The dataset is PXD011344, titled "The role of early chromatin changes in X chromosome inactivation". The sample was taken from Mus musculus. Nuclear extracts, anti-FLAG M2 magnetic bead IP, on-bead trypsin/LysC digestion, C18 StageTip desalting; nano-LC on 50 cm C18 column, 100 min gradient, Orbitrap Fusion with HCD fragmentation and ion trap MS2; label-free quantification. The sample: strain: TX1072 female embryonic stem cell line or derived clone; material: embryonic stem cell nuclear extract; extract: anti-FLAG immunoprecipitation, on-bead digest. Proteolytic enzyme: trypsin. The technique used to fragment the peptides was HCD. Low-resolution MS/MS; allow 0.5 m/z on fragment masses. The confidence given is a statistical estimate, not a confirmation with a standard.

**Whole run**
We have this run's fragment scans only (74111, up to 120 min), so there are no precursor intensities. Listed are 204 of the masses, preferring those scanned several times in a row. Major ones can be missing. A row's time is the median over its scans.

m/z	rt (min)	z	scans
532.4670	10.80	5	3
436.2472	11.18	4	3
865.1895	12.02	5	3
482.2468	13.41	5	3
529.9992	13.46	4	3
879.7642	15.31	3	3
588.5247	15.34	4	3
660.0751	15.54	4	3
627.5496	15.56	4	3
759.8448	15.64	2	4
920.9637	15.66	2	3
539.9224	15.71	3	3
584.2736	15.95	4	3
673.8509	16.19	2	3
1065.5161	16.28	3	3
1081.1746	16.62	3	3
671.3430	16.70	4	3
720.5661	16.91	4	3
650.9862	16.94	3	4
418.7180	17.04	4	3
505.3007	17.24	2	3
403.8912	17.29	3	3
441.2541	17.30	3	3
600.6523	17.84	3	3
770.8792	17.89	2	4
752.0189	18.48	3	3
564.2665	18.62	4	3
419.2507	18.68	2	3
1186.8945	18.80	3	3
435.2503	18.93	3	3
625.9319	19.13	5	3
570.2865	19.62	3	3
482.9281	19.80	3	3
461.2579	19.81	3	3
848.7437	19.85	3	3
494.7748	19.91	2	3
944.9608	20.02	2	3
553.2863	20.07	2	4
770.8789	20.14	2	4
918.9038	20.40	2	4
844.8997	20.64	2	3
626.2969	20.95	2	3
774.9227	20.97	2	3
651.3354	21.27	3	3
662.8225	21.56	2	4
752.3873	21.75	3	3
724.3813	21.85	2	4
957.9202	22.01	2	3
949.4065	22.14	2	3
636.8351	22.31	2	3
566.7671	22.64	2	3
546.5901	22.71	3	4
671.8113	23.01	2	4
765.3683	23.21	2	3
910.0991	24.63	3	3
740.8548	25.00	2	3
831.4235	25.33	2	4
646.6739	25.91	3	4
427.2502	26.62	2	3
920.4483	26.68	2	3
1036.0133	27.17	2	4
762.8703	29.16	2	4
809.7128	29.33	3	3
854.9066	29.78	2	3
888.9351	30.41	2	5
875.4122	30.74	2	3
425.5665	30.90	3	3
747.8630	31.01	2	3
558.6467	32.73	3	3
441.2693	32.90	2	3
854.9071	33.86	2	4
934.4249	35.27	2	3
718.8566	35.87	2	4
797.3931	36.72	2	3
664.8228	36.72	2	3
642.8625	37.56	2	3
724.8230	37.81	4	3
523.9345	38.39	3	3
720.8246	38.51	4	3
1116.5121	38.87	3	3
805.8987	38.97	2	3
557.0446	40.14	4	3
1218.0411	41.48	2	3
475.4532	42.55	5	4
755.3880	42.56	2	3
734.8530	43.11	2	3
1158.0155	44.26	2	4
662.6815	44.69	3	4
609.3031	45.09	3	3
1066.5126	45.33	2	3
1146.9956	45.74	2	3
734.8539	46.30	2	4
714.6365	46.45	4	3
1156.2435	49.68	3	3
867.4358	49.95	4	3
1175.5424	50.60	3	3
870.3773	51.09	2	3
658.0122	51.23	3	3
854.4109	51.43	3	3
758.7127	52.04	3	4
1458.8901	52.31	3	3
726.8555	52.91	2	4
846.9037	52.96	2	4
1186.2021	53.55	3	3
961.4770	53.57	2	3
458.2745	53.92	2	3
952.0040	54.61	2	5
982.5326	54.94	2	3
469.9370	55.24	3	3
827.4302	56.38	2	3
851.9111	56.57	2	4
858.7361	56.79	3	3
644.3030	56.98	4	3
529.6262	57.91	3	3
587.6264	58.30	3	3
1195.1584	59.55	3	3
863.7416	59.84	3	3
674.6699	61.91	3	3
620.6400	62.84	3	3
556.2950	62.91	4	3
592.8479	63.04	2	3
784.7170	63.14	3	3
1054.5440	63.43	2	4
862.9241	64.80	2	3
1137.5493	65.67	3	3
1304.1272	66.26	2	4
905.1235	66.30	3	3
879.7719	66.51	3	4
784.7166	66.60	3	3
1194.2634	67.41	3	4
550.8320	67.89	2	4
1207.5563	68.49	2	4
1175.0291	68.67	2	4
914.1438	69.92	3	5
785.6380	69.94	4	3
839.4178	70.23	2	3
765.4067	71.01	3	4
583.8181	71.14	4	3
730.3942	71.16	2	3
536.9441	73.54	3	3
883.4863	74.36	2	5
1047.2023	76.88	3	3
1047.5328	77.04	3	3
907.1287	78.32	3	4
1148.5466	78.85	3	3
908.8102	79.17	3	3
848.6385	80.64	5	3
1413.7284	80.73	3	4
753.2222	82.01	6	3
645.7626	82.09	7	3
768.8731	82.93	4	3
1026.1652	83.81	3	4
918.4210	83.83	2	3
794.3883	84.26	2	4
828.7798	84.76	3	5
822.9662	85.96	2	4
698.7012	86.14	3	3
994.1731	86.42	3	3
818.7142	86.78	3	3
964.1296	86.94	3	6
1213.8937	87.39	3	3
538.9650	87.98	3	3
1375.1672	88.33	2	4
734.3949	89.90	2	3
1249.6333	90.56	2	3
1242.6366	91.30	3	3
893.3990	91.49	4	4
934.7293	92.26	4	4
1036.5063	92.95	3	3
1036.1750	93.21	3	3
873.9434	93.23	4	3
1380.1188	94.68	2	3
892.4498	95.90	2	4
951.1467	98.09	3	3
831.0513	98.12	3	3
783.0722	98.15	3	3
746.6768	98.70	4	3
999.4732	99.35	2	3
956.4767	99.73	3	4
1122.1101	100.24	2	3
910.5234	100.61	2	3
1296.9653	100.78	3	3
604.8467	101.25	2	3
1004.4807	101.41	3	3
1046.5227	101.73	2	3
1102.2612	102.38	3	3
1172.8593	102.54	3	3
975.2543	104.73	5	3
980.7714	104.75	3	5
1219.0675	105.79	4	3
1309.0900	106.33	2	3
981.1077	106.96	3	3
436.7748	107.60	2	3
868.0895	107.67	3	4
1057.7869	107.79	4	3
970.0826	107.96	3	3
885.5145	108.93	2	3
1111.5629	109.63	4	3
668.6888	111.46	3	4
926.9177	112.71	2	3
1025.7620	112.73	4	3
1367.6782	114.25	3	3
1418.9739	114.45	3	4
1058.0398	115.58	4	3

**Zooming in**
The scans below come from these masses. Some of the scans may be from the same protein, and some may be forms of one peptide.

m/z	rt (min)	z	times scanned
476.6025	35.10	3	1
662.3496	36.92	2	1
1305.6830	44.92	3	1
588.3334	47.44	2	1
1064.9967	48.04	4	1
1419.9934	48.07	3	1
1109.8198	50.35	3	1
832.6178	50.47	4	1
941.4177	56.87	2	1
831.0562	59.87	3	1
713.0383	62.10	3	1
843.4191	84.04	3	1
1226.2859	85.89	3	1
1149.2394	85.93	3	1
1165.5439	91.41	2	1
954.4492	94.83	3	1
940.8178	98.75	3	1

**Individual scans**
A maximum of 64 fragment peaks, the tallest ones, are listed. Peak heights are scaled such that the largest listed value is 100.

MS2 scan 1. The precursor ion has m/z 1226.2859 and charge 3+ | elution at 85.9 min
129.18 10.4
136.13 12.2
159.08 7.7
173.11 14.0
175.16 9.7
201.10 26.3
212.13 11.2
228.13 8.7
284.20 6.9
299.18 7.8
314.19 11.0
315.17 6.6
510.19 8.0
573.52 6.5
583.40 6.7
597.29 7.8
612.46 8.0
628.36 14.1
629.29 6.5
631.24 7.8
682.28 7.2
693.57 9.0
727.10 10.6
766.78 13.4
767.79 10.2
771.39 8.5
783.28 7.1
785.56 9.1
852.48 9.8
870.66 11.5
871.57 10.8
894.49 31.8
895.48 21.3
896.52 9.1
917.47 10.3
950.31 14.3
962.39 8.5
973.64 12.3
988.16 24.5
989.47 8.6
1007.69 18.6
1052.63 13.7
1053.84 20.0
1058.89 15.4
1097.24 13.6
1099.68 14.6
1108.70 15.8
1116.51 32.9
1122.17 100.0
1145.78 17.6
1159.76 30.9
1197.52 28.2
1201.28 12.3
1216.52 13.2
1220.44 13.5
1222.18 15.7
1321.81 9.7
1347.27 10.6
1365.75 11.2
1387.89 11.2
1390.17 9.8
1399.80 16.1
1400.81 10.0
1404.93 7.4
Peak assignments: y(20)^2 1116.51, y(8) 894.49, b(2) 201.10, y(8) isotope 895.48, y(9) 1007.69, a(2) 173.11, y(14)^2 766.78, b(3) 314.19, y(1)-H2O 129.18, y(12) 1321.81, y(9)-H2O 989.47, b(6) 612.46, y(4) 510.19, y(5) 597.29, y(5)^2 299.18, b(7)-NH3 682.28, y(2) 284.20
Putative peptide: SLLPNSSQDELMEVEKSEQPLSQVLPSLSPEHK at M+1 (prob. 0.90)

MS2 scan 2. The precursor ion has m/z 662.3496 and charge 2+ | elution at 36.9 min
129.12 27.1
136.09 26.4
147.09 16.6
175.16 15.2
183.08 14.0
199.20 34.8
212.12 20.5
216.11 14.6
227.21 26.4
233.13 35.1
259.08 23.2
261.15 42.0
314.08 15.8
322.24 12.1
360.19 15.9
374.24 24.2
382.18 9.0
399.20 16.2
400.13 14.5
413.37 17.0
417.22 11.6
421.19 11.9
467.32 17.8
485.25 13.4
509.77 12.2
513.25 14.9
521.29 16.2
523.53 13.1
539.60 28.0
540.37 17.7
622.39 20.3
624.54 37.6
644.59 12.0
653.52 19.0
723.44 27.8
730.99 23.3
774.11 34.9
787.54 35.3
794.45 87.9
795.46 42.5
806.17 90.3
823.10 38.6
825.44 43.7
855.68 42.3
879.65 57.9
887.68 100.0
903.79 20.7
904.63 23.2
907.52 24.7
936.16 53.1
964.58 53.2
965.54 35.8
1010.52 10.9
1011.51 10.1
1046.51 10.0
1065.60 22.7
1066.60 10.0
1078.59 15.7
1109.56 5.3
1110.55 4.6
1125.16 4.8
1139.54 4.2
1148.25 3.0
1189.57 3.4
Peak assignments: y(7) 794.45, y(9) 964.58, y(7) isotope 795.46, y(2) 261.15, y(9) isotope 965.54, y(6) 723.44, y(1)-H2O 129.12, y(8) 907.52, y(3) 374.24, b(3) 259.08, y(10) 1065.60, y(5) 622.39, precursor-H2O^2 653.52, y(1) 147.09, b(5)-H2O 399.20, y(4) 521.29, b(4) 360.19, b(6)-NH3 513.25, b(5) 417.22, b(11)-NH3 1046.51, y(10) isotope 1066.60
Putative peptide: SGNTGIATTFINK (prob. 0.99)

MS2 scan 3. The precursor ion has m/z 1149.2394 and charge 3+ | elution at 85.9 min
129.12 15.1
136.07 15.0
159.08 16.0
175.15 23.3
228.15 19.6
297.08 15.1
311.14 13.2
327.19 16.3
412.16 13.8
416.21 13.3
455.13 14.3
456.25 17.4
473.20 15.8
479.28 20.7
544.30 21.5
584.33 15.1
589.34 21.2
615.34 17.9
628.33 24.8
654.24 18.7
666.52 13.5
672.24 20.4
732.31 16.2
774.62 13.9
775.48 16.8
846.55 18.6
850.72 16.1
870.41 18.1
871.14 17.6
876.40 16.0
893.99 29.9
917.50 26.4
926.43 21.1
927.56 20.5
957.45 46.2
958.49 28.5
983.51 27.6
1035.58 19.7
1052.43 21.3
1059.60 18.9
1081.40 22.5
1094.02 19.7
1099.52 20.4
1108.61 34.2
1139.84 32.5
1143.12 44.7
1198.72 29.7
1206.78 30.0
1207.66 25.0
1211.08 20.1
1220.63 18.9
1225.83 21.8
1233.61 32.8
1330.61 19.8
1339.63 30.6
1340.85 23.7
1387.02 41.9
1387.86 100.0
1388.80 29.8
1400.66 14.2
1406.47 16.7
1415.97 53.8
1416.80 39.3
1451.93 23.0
Peak assignments: y(28)^2 1415.97, y(9) 957.45, precursor-H2O^3 1143.12, y(27)^2 1387.02, y(24)^2 1233.61, b(24)^2 1139.84, y(9) isotope 958.49, y(1) 175.15, b(6) 544.30, y(5) 589.34, y(9)^2 479.28, b(8) 672.24, b(8)-H2O 654.24, b(7) 615.34, b(5)-NH3 456.25, b(4)-H2O 327.19, b(5) 473.20, y(11)^2 584.33, b(5)-H2O 455.13
Putative peptide: ASEGQAAGPPIAGQEALTQGLWSGPLPGLTSHCSR at M+1 (prob. 0.85)

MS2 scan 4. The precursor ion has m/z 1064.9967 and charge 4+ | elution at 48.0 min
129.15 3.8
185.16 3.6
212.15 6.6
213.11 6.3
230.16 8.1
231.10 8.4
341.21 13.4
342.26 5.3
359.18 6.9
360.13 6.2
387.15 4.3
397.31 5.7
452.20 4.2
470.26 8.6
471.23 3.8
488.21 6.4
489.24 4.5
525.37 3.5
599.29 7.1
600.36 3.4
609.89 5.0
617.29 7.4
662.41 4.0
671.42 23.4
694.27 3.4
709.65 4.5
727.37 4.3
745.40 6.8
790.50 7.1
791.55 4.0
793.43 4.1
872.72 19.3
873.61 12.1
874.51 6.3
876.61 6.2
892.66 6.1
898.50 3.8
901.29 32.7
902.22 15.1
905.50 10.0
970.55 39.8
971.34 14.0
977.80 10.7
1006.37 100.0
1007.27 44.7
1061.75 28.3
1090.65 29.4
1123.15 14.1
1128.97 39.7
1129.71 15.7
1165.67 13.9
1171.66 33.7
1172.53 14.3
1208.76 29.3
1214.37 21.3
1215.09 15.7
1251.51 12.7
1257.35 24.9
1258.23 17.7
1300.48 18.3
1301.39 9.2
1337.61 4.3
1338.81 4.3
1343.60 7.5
Peak assignments: y(18)^2 1006.37, y(26)^3 970.55, y(31)^3 1128.97, y(32)^3 or b(22)^2 1171.66, y(16)^2 901.29, b(24)^2 or y(34)^3 1257.35, y(15)^2 872.72, b(4)-H2O 341.21, y(7) 905.50, b(5)-H2O 470.26, b(3) 230.16, b(6) 617.29, b(6)-H2O 599.29, y(6) 790.50, b(4) 359.18, b(7) 745.40, b(3)-H2O 212.15, b(5) 488.21, y(3) 397.31, y(10)^2 609.89, b(7)-H2O 727.37, y(5) 662.41, y(6) isotope 791.55, b(5)-H2O isotope 471.23, y(4) 525.37, b(6)-H2O isotope 600.36
Putative peptide: GATEEEQQDSGSEPRGDEDDIPLGPQSNVSLLDQHQHLK at M+1 (prob. 0.70); GATEEEQQDSGSEPRGDEDDIPLGPQSN[Deamidated]VSLLDQHQHLK (prob. 0.05)

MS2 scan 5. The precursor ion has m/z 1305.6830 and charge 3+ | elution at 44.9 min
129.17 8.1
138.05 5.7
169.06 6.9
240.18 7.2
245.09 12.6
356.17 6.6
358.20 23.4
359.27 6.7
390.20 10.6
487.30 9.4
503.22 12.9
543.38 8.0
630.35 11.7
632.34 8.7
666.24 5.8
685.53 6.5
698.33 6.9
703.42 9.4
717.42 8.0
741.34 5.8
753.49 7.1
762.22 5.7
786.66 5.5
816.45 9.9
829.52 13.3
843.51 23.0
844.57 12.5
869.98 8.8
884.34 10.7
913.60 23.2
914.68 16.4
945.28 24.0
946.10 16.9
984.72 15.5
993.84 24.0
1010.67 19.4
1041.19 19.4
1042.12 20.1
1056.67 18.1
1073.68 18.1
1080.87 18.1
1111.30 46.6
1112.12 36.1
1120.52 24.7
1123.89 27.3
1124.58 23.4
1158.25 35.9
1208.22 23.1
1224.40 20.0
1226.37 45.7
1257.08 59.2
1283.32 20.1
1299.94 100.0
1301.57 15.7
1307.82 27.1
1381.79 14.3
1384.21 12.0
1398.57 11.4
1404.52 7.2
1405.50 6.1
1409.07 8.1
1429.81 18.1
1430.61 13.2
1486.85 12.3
Peak assignments: b(34)^3 1257.08, b(26)^3 945.28, b(3) 358.20, y(20)^2 1124.58, b(7) 843.51, y(33)^3 1224.40, b(9) 1056.67, y(26)^2 1429.81, y(19)^2 1073.68, y(4) 503.22, b(2) 245.09, b(7) isotope 844.57, y(27)^2 1486.85, y(3) 390.20, y(7) 816.45, y(6) 703.42, y(5) 632.34, y(1)-H2O 129.17, b(3) isotope 359.27, y(6)-H2O 685.53
Putative peptide: LMLLEKDVNPGAKEETPGQRPVVTETHQLAELNEK at M+1 (prob. 0.85)

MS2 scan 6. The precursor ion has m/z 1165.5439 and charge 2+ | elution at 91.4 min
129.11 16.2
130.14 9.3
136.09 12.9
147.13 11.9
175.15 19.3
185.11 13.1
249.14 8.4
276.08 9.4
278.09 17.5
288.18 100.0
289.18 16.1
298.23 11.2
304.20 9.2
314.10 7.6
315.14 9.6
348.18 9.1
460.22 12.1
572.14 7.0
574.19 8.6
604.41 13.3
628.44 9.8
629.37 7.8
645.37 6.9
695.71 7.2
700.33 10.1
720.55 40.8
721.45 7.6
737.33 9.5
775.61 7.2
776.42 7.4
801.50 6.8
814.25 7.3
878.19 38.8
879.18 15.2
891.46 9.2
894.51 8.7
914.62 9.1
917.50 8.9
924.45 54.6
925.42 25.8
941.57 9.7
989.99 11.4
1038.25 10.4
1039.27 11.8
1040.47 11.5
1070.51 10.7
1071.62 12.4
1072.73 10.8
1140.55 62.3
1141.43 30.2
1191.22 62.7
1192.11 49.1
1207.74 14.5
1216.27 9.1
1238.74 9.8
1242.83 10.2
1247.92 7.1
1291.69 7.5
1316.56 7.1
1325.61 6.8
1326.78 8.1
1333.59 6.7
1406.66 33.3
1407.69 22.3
Peak assignments: y(2) 288.18, y(8) 924.45, y(12)^2 720.55, y(15)^2 878.19, b(12) 1406.66, y(8) isotope 925.42, b(12) isotope 1407.69, y(1) 175.15, y(4) 460.22, b(8) 891.46, b(3) 348.18, a(2) 249.14, b(11) 1291.69, b(7) 776.42, y(5)-NH3 572.14
Putative peptide: YLALDEADRMIDMGFEGDIR (prob. 0.90)

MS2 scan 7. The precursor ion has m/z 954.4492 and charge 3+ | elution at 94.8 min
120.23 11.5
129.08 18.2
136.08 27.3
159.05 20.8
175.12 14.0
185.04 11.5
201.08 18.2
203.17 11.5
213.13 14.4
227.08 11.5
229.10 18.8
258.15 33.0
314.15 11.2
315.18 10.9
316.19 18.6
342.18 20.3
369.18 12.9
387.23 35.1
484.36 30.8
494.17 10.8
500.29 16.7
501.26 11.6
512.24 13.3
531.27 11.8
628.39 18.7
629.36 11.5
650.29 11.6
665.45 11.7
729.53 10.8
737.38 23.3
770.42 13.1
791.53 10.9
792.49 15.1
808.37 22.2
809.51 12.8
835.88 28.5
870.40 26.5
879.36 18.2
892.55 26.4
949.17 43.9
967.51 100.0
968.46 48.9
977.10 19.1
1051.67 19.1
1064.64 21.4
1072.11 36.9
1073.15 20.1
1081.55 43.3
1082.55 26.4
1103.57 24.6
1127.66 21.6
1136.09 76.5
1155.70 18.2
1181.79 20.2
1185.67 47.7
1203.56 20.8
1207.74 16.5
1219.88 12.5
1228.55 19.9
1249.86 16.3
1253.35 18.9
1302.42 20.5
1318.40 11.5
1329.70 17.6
Peak assignments: y(9) 967.51, y(9) isotope 968.46, y(10) 1081.55, b(4) 387.23, b(3) 258.15, y(9)^2 484.36, imm Y 136.08, y(8) 870.40, y(10) isotope 1082.55, b(10) 1127.66, b(2) 159.05, y(23)^2 1302.42, y(11) 1228.55, y(1)-H2O 129.08, y(12) 1329.70, b(5) 500.29, b(4)-H2O 369.18, y(12)^2 or b(12)^2 665.45, imm F 120.23
Putative peptide: SAVELFETYSMAAMTFNPPVESSHSK at M+1 (prob. 0.90)

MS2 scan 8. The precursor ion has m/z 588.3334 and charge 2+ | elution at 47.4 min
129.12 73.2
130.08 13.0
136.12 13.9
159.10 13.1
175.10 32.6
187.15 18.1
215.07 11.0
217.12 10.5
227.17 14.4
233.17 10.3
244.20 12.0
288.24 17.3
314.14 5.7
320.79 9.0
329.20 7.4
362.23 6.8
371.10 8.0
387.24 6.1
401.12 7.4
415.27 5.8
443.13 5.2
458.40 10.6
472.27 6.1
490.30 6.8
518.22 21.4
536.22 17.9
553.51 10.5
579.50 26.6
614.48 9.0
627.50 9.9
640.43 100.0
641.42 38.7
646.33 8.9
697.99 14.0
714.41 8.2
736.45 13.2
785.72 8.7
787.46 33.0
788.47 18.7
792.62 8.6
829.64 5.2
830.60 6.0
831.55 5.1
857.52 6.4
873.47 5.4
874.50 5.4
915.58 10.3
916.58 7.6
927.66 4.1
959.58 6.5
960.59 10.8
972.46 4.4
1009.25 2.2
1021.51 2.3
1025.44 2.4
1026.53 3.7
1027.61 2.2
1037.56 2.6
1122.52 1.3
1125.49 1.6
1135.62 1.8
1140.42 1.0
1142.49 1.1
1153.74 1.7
Peak assignments: y(6) 640.43, y(6) isotope 641.42, y(7) 787.46, y(1) 175.10, precursor-H2O^2 579.50, b(4)-H2O 518.22, y(7) isotope 788.47, b(4) 536.22, y(2) 288.24, y(8)^2 458.40, a(2) 233.17, y(8) 915.58, y(6)^2 320.79, b(3)-H2O 371.10, y(8) isotope 916.58, y(4) 472.27
Putative peptide: EMKFPAAILR (prob. 0.99)

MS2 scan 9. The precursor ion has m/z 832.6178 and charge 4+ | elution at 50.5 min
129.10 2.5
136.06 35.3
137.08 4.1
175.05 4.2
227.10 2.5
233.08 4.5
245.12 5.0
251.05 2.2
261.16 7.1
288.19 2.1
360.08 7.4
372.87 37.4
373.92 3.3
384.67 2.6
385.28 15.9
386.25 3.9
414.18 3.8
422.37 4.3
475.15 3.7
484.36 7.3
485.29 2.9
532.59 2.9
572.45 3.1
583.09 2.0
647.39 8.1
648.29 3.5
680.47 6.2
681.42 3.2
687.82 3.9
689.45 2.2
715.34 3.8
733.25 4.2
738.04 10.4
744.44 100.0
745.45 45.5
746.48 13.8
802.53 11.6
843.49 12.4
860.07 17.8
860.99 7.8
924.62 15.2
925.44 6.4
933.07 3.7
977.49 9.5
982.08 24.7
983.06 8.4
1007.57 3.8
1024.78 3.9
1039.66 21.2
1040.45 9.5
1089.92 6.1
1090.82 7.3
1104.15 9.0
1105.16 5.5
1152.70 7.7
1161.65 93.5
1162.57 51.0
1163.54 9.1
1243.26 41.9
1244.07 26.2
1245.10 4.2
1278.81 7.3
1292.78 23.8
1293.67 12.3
Peak assignments: y(6) 744.44, b(22)^2 1161.65, y(6) isotope 745.45, y(21)^2 or b(23)^2 1243.26, y(6)^2 372.87, imm Y 136.06, b(19)^2 or b(27)^3 982.08, b(24)^2 1292.78, b(20)^2 1039.66, b(17)^2 860.07, y(3) 385.28, b(18)^2 924.62, y(7) 843.49, b(16)^2 802.53, b(15)^2 738.04, b(21)^2 1104.15, y(5) 647.39, y(4) 484.36, b(14)^2 680.47, y(1) 175.05, b(4) 414.18, b(7) 715.34, y(5) isotope 648.29, b(12)^2 572.45, y(4) isotope 485.29, y(2) 288.19
Putative peptide: ARADEATAGGSRSEDEDEDDEDYVPYVPLR (prob. 0.99)

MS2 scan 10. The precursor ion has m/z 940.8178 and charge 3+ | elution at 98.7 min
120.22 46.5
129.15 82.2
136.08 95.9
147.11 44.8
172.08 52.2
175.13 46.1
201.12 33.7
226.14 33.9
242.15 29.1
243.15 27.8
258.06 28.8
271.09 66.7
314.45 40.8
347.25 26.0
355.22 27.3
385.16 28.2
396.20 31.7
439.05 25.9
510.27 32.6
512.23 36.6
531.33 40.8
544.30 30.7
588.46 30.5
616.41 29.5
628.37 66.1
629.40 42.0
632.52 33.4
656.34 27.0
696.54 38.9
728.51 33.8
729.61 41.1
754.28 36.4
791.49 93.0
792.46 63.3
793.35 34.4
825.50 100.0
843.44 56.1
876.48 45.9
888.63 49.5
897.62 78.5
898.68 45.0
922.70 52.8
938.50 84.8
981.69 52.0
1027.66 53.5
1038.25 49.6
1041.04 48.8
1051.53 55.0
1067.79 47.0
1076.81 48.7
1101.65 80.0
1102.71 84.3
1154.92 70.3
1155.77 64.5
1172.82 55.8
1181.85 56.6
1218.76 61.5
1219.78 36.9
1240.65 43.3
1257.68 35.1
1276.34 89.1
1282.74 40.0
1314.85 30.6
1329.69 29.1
Peak assignments: imm Y 136.08, y(7) 791.49, y(8) 938.50, y(1)-H2O 129.15, y(9) 1101.65, y(20)^2 1154.92, b(3) 271.09, y(21)^2 1218.76, b(2) 172.08, y(17)^2 1041.04, y(18)^2 1076.81, imm F 120.22, y(1) 147.11, y(11) 1257.68, y(4) 510.27, b(4) 385.16
Putative peptide: NGVNQGVAYRDIFEGVYFPAISLYK (prob. 0.98)

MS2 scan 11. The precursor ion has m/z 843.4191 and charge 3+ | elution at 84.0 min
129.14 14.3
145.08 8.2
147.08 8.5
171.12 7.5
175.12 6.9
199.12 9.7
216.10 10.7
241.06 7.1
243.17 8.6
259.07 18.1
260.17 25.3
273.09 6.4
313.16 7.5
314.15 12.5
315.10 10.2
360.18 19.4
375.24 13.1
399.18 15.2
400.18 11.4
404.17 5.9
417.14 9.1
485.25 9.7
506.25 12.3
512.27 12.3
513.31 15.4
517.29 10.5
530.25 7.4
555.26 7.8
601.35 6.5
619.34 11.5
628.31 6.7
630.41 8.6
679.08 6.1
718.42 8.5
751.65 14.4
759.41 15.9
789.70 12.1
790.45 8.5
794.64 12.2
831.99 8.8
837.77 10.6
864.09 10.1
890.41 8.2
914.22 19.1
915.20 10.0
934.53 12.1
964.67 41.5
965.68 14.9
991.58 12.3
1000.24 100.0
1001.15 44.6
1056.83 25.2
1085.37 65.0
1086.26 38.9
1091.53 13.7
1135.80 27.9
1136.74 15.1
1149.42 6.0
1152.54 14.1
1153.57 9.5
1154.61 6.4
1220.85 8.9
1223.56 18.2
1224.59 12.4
Compared with scan 2, the neutral mass is about 1204.55 Da heavier. Shared peaks include scan 2's b(3), b(4), b(5) and y(1).
Peak assignments: y(18)^2 1000.24, y(20)^2 1085.37, y(17)^2 964.67, y(21)^2 1135.80, y(2) 260.17, y(19)^2 1056.83, b(4) 360.18, y(16)^2 914.22, y(11) 1223.56, b(3) 259.07, b(6)-NH3 513.31, b(5)-H2O 399.18, y(1)-H2O 129.14, y(10) 1152.54, y(3) 375.24, y(11) isotope 1224.59, b(6)-H2O 512.27, y(4) 506.25, y(8) 934.53, y(5) 619.34, precursor-H2O^3 837.77, y(10) isotope 1153.57, b(5) 417.14, y(2)-NH3 243.17, y(1) 147.08, y(6) 718.42, b(2) 145.08, b(6) 530.25, b(3)-H2O 241.06
Putative peptide: SGNTGIATTFINKACDESVLMDLK (prob. 0.99)

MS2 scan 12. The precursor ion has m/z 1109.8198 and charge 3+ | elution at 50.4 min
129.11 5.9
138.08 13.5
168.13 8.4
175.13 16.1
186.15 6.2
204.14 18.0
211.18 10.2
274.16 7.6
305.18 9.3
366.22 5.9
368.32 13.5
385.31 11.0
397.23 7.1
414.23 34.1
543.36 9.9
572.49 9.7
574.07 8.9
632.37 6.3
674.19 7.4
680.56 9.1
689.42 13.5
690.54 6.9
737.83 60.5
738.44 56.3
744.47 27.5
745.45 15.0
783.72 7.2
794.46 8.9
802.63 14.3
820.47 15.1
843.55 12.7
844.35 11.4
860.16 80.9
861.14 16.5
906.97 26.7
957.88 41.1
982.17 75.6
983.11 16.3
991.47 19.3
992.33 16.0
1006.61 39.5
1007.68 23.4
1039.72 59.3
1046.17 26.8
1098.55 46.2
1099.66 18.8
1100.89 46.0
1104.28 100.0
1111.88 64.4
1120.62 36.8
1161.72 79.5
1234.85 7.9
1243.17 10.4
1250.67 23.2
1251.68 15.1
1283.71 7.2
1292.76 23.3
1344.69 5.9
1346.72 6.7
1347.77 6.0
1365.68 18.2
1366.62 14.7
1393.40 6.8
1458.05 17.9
Same neutral mass as scan 9, at another charge and at about the same time. Shared peaks include that scan's b(17)^2, b(20)^2, b(22)^2, b(24)^2, y(1), y(3), y(6) and y(7).
Peak assignments: b(17)^2 860.16, b(22)^2 1161.72, b(19)^2 982.17, b(15)^2 737.83, b(20)^2 1039.72, y(8) 1006.61, b(4) 414.23, y(6) 744.47, y(8) isotope 1007.68, b(24)^2 1292.76, y(10) 1250.67, y(11) 1365.68, y(26)^2 1458.05, y(1) 175.13, y(10) isotope 1251.68, y(6) isotope 745.45, y(11) isotope 1366.62, b(16)^2 802.63, y(3)-NH3 368.32, y(7) 843.55, y(3) 385.31, y(21)^2 or b(23)^2 1243.17, b(2)-NH3 211.18, b(5) 543.36, b(12)^2 572.49, b(14)^2 680.56, b(24)-H2O^2 1283.71, b(4)-NH3 397.23, y(25)^2 1393.40
Putative peptide: ARADEATAGGSRSEDEDEDDEDYVPYVPLR (prob. 0.99)

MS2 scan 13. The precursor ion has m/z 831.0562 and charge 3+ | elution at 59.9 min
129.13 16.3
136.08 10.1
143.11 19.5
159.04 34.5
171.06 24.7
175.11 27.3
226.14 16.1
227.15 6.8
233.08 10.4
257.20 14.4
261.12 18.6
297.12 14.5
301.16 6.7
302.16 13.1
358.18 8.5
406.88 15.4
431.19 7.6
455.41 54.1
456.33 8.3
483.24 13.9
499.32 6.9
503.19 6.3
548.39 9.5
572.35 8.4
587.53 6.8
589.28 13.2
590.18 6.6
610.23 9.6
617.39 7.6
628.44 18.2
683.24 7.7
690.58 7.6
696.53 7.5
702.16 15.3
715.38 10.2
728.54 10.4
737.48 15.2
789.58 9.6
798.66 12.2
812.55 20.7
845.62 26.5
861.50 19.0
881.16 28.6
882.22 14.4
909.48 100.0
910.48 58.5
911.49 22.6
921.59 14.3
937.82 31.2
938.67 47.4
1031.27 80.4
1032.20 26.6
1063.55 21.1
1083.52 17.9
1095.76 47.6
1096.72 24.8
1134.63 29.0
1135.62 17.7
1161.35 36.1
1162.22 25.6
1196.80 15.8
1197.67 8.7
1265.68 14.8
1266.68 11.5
Peak assignments: y(19)^2 1031.27, y(20)^2 1095.76, y(21)^2 1161.35, imm W 159.04, y(18)^2 937.82, y(11) 1134.63, y(17)^2 881.16, y(1) 175.11, y(16)^2 845.62, b(2) 171.06, y(10) 1063.55, a(2) 143.11, y(8) 861.50, y(11) isotope 1135.62, y(22)^2 1196.80, y(13)^2 702.16, y(14)^2 737.48, y(12) 1265.68, y(2)-NH3 257.20, y(5) or a(5) 589.28, b(3) 302.16, y(12) isotope 1266.68, y(14)-H2O^2 728.54, y(5)-NH3 572.35, b(4) 431.19, b(5) 617.39, y(17)^3 587.53
Putative peptide: VAMEWNASEAHMATTGSQLCVVR (prob. 0.99)

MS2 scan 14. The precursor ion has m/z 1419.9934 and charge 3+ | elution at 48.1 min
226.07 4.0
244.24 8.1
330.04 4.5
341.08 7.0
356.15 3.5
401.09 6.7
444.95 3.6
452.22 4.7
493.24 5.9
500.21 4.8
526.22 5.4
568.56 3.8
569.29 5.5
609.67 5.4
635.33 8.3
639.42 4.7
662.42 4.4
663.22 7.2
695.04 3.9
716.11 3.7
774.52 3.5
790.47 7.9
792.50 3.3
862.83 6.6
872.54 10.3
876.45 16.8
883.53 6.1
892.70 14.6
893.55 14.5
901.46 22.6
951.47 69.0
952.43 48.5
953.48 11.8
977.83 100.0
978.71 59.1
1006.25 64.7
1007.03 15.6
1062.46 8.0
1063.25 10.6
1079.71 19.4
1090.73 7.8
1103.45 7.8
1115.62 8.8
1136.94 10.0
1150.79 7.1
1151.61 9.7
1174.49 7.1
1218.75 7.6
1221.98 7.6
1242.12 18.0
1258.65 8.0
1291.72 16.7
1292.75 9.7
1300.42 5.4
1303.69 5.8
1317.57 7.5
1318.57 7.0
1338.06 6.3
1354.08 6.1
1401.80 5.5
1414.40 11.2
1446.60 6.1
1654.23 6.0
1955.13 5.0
Peak assignments: y(18)^2 1006.25, y(16)^2 901.46, y(22)^2 1242.12, y(15)^2 872.54, y(19)^2 1062.46, y(6) 790.47, y(10) 1218.75, y(11) 1317.57, y(11) isotope 1318.57, b(4)-H2O 341.08, y(5) 662.42
Putative peptide: GATEEEQQDSGSEPRGDEDDIPLGPQSNVSLLDQHQHLK at M+2 (prob. 0.85)

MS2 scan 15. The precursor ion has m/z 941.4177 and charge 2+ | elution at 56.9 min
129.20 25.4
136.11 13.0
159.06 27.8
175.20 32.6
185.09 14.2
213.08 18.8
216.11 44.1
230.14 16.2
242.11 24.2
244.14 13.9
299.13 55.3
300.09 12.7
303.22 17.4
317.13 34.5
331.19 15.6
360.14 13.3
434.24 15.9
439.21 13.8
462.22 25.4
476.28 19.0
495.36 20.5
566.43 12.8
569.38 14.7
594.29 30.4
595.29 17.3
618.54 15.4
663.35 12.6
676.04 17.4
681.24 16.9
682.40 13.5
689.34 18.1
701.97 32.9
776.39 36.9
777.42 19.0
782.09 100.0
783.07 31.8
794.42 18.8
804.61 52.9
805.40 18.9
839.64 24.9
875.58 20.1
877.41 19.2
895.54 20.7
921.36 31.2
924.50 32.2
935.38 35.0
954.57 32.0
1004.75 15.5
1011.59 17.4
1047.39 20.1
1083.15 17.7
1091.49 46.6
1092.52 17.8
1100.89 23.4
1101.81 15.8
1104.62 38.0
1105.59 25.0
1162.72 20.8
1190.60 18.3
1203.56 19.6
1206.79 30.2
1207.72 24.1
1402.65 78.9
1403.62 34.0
Peak assignments: y(12) 1402.65, b(3)-H2O 299.13, y(9) 1091.49, b(2) 216.11, b(3) 317.13, y(12) isotope 1403.62, y(12)^2 701.97, y(1) 175.20, y(7) 921.36, imm W 159.06, b(4)-H2O 462.22, y(3) 476.28, y(10) 1190.60, y(9) isotope 1092.52, imm Y 136.11
Putative peptide: SQTYPDVGLSNEDWDR (prob. 0.99)

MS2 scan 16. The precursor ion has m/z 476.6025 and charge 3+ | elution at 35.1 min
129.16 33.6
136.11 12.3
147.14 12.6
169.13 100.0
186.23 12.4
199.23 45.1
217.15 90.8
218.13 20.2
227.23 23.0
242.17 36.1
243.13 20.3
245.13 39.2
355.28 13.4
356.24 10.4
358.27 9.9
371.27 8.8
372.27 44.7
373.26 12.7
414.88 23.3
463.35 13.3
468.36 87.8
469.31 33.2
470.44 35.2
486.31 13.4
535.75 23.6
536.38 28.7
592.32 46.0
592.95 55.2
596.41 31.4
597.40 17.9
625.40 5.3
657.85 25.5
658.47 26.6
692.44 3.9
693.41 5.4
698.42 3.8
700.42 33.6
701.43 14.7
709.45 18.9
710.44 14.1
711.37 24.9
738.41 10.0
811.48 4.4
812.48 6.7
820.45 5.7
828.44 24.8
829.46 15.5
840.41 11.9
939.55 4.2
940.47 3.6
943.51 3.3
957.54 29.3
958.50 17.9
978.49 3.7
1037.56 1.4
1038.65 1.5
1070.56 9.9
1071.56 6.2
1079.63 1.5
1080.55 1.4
Peak assignments: a(2) 217.15, y(5)-H2O 468.36, y(11)^2 592.32, y(4) 372.27, b(2) 245.13, y(1)-H2O 129.16, y(7) 700.42, y(5)-H2O isotope 469.31, y(9) 957.54, y(12)^2 657.85, y(8) 828.44, y(10)^2 535.75, y(8)^2 414.88, y(2) 218.13, y(9) isotope 958.50, y(8) isotope 829.46, y(7) isotope 701.43, y(5) 486.31, y(4) isotope 373.26, y(1) 147.14, b(3) 358.27, y(10) 1070.56, y(10) isotope 1071.56, y(8)-NH3 811.48, y(9)-H2O 939.55
Putative peptide: LMLLEKDVNPGAK (prob. 0.99)

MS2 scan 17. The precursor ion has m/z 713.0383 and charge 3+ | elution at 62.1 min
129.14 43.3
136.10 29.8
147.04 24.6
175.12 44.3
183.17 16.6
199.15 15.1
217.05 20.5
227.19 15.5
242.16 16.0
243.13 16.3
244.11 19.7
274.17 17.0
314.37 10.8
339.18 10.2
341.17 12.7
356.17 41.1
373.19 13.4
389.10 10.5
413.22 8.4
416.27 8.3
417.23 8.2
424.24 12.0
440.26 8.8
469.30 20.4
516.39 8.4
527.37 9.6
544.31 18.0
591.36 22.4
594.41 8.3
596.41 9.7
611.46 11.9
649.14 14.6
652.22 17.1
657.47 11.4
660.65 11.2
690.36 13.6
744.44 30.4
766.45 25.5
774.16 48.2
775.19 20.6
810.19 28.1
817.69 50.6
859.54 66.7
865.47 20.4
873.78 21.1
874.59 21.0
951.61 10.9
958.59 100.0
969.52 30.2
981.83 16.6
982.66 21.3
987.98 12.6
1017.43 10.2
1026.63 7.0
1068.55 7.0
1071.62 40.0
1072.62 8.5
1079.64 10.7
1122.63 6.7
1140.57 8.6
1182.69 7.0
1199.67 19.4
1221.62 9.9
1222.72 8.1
Peak assignments: y(15)^2 817.69, y(14)^2 774.16, b(2) 175.12, y(1)-H2O 129.14, y(7) 766.45, y(1) or a(2) 147.04, b(6) 591.36, y(8) 865.47, b(3)-H2O 244.11, b(4)-H2O 373.19, y(11)^2 611.46, y(11) 1221.62, y(5) 596.41, y(11) isotope 1222.72, y(10) 1122.63
Putative peptide: SSSELSPEVVEKVGLFSSQK (prob. 0.99)

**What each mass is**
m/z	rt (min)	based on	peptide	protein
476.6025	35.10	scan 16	LMLLEKDVNPGAK	Srrm2
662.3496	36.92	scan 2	SGNTGIATTFINK	Ddx41
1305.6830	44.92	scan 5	LMLLEKDVNPGAKEETPGQRPVVTETHQLAELNEK at M+1	Srrm2
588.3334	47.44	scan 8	EMKFPAAILR	Ddx41
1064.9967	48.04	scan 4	GATEEEQQDSGSEPRGDEDDIPLGPQSNVSLLDQHQHLK at M+1 (uncertain)	Ddx41, if the peptide is right
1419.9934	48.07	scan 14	GATEEEQQDSGSEPRGDEDDIPLGPQSNVSLLDQHQHLK at M+2	Ddx41
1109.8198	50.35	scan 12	ARADEATAGGSRSEDEDEDDEDYVPYVPLR	Ddx41
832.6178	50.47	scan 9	ARADEATAGGSRSEDEDEDDEDYVPYVPLR	Ddx41
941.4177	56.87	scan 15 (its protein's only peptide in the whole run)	SQTYPDVGLSNEDWDR	Grip1 (rests on one peptide)
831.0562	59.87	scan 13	VAMEWNASEAHMATTGSQLCVVR	Pop1
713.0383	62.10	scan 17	SSSELSPEVVEKVGLFSSQK	Srrm2
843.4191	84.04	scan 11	SGNTGIATTFINKACDESVLMDLK	Ddx41
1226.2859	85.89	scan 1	SLLPNSSQDELMEVEKSEQPLSQVLPSLSPEHK at M+1	Srrm2
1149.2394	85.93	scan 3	ASEGQAAGPPIAGQEALTQGLWSGPLPGLTSHCSR at M+1	Pop1
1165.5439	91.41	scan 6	YLALDEADRMIDMGFEGDIR	Ddx41
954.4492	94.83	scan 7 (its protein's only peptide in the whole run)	SAVELFETYSMAAMTFNPPVESSHSK at M+1	Noc3l (rests on one peptide)
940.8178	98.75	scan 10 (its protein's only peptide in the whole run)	NGVNQGVAYRDIFEGVYFPAISLYK	Ash2l (rests on one peptide)

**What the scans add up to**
- Scans 1, 5, 16 and 17: 4 peptides of Serine/arginine repetitive matrix protein 2 (Srrm2, Q8BTI8). These scans cover residues 96-130, 1188-1220 and 1338-1357 of its 2703 residues.
- Scans 2, 6, 8, 9, 11, 12 and 14: 6 peptides of Probable ATP-dependent RNA helicase DDX41 (Ddx41, Q91VN6). These scans cover residues 11-40, 57-95, 185-194, 340-359 and 526-549 of its 622 residues. Scan 4 may belong here too.
- Scans 3 and 13: 2 peptides of Processing of 1, ribonuclease P/MRP family, (S. cerevisiae) (Pop1, Q8K205). These scans cover residues 810-832 and 948-982 of its 1045 residues.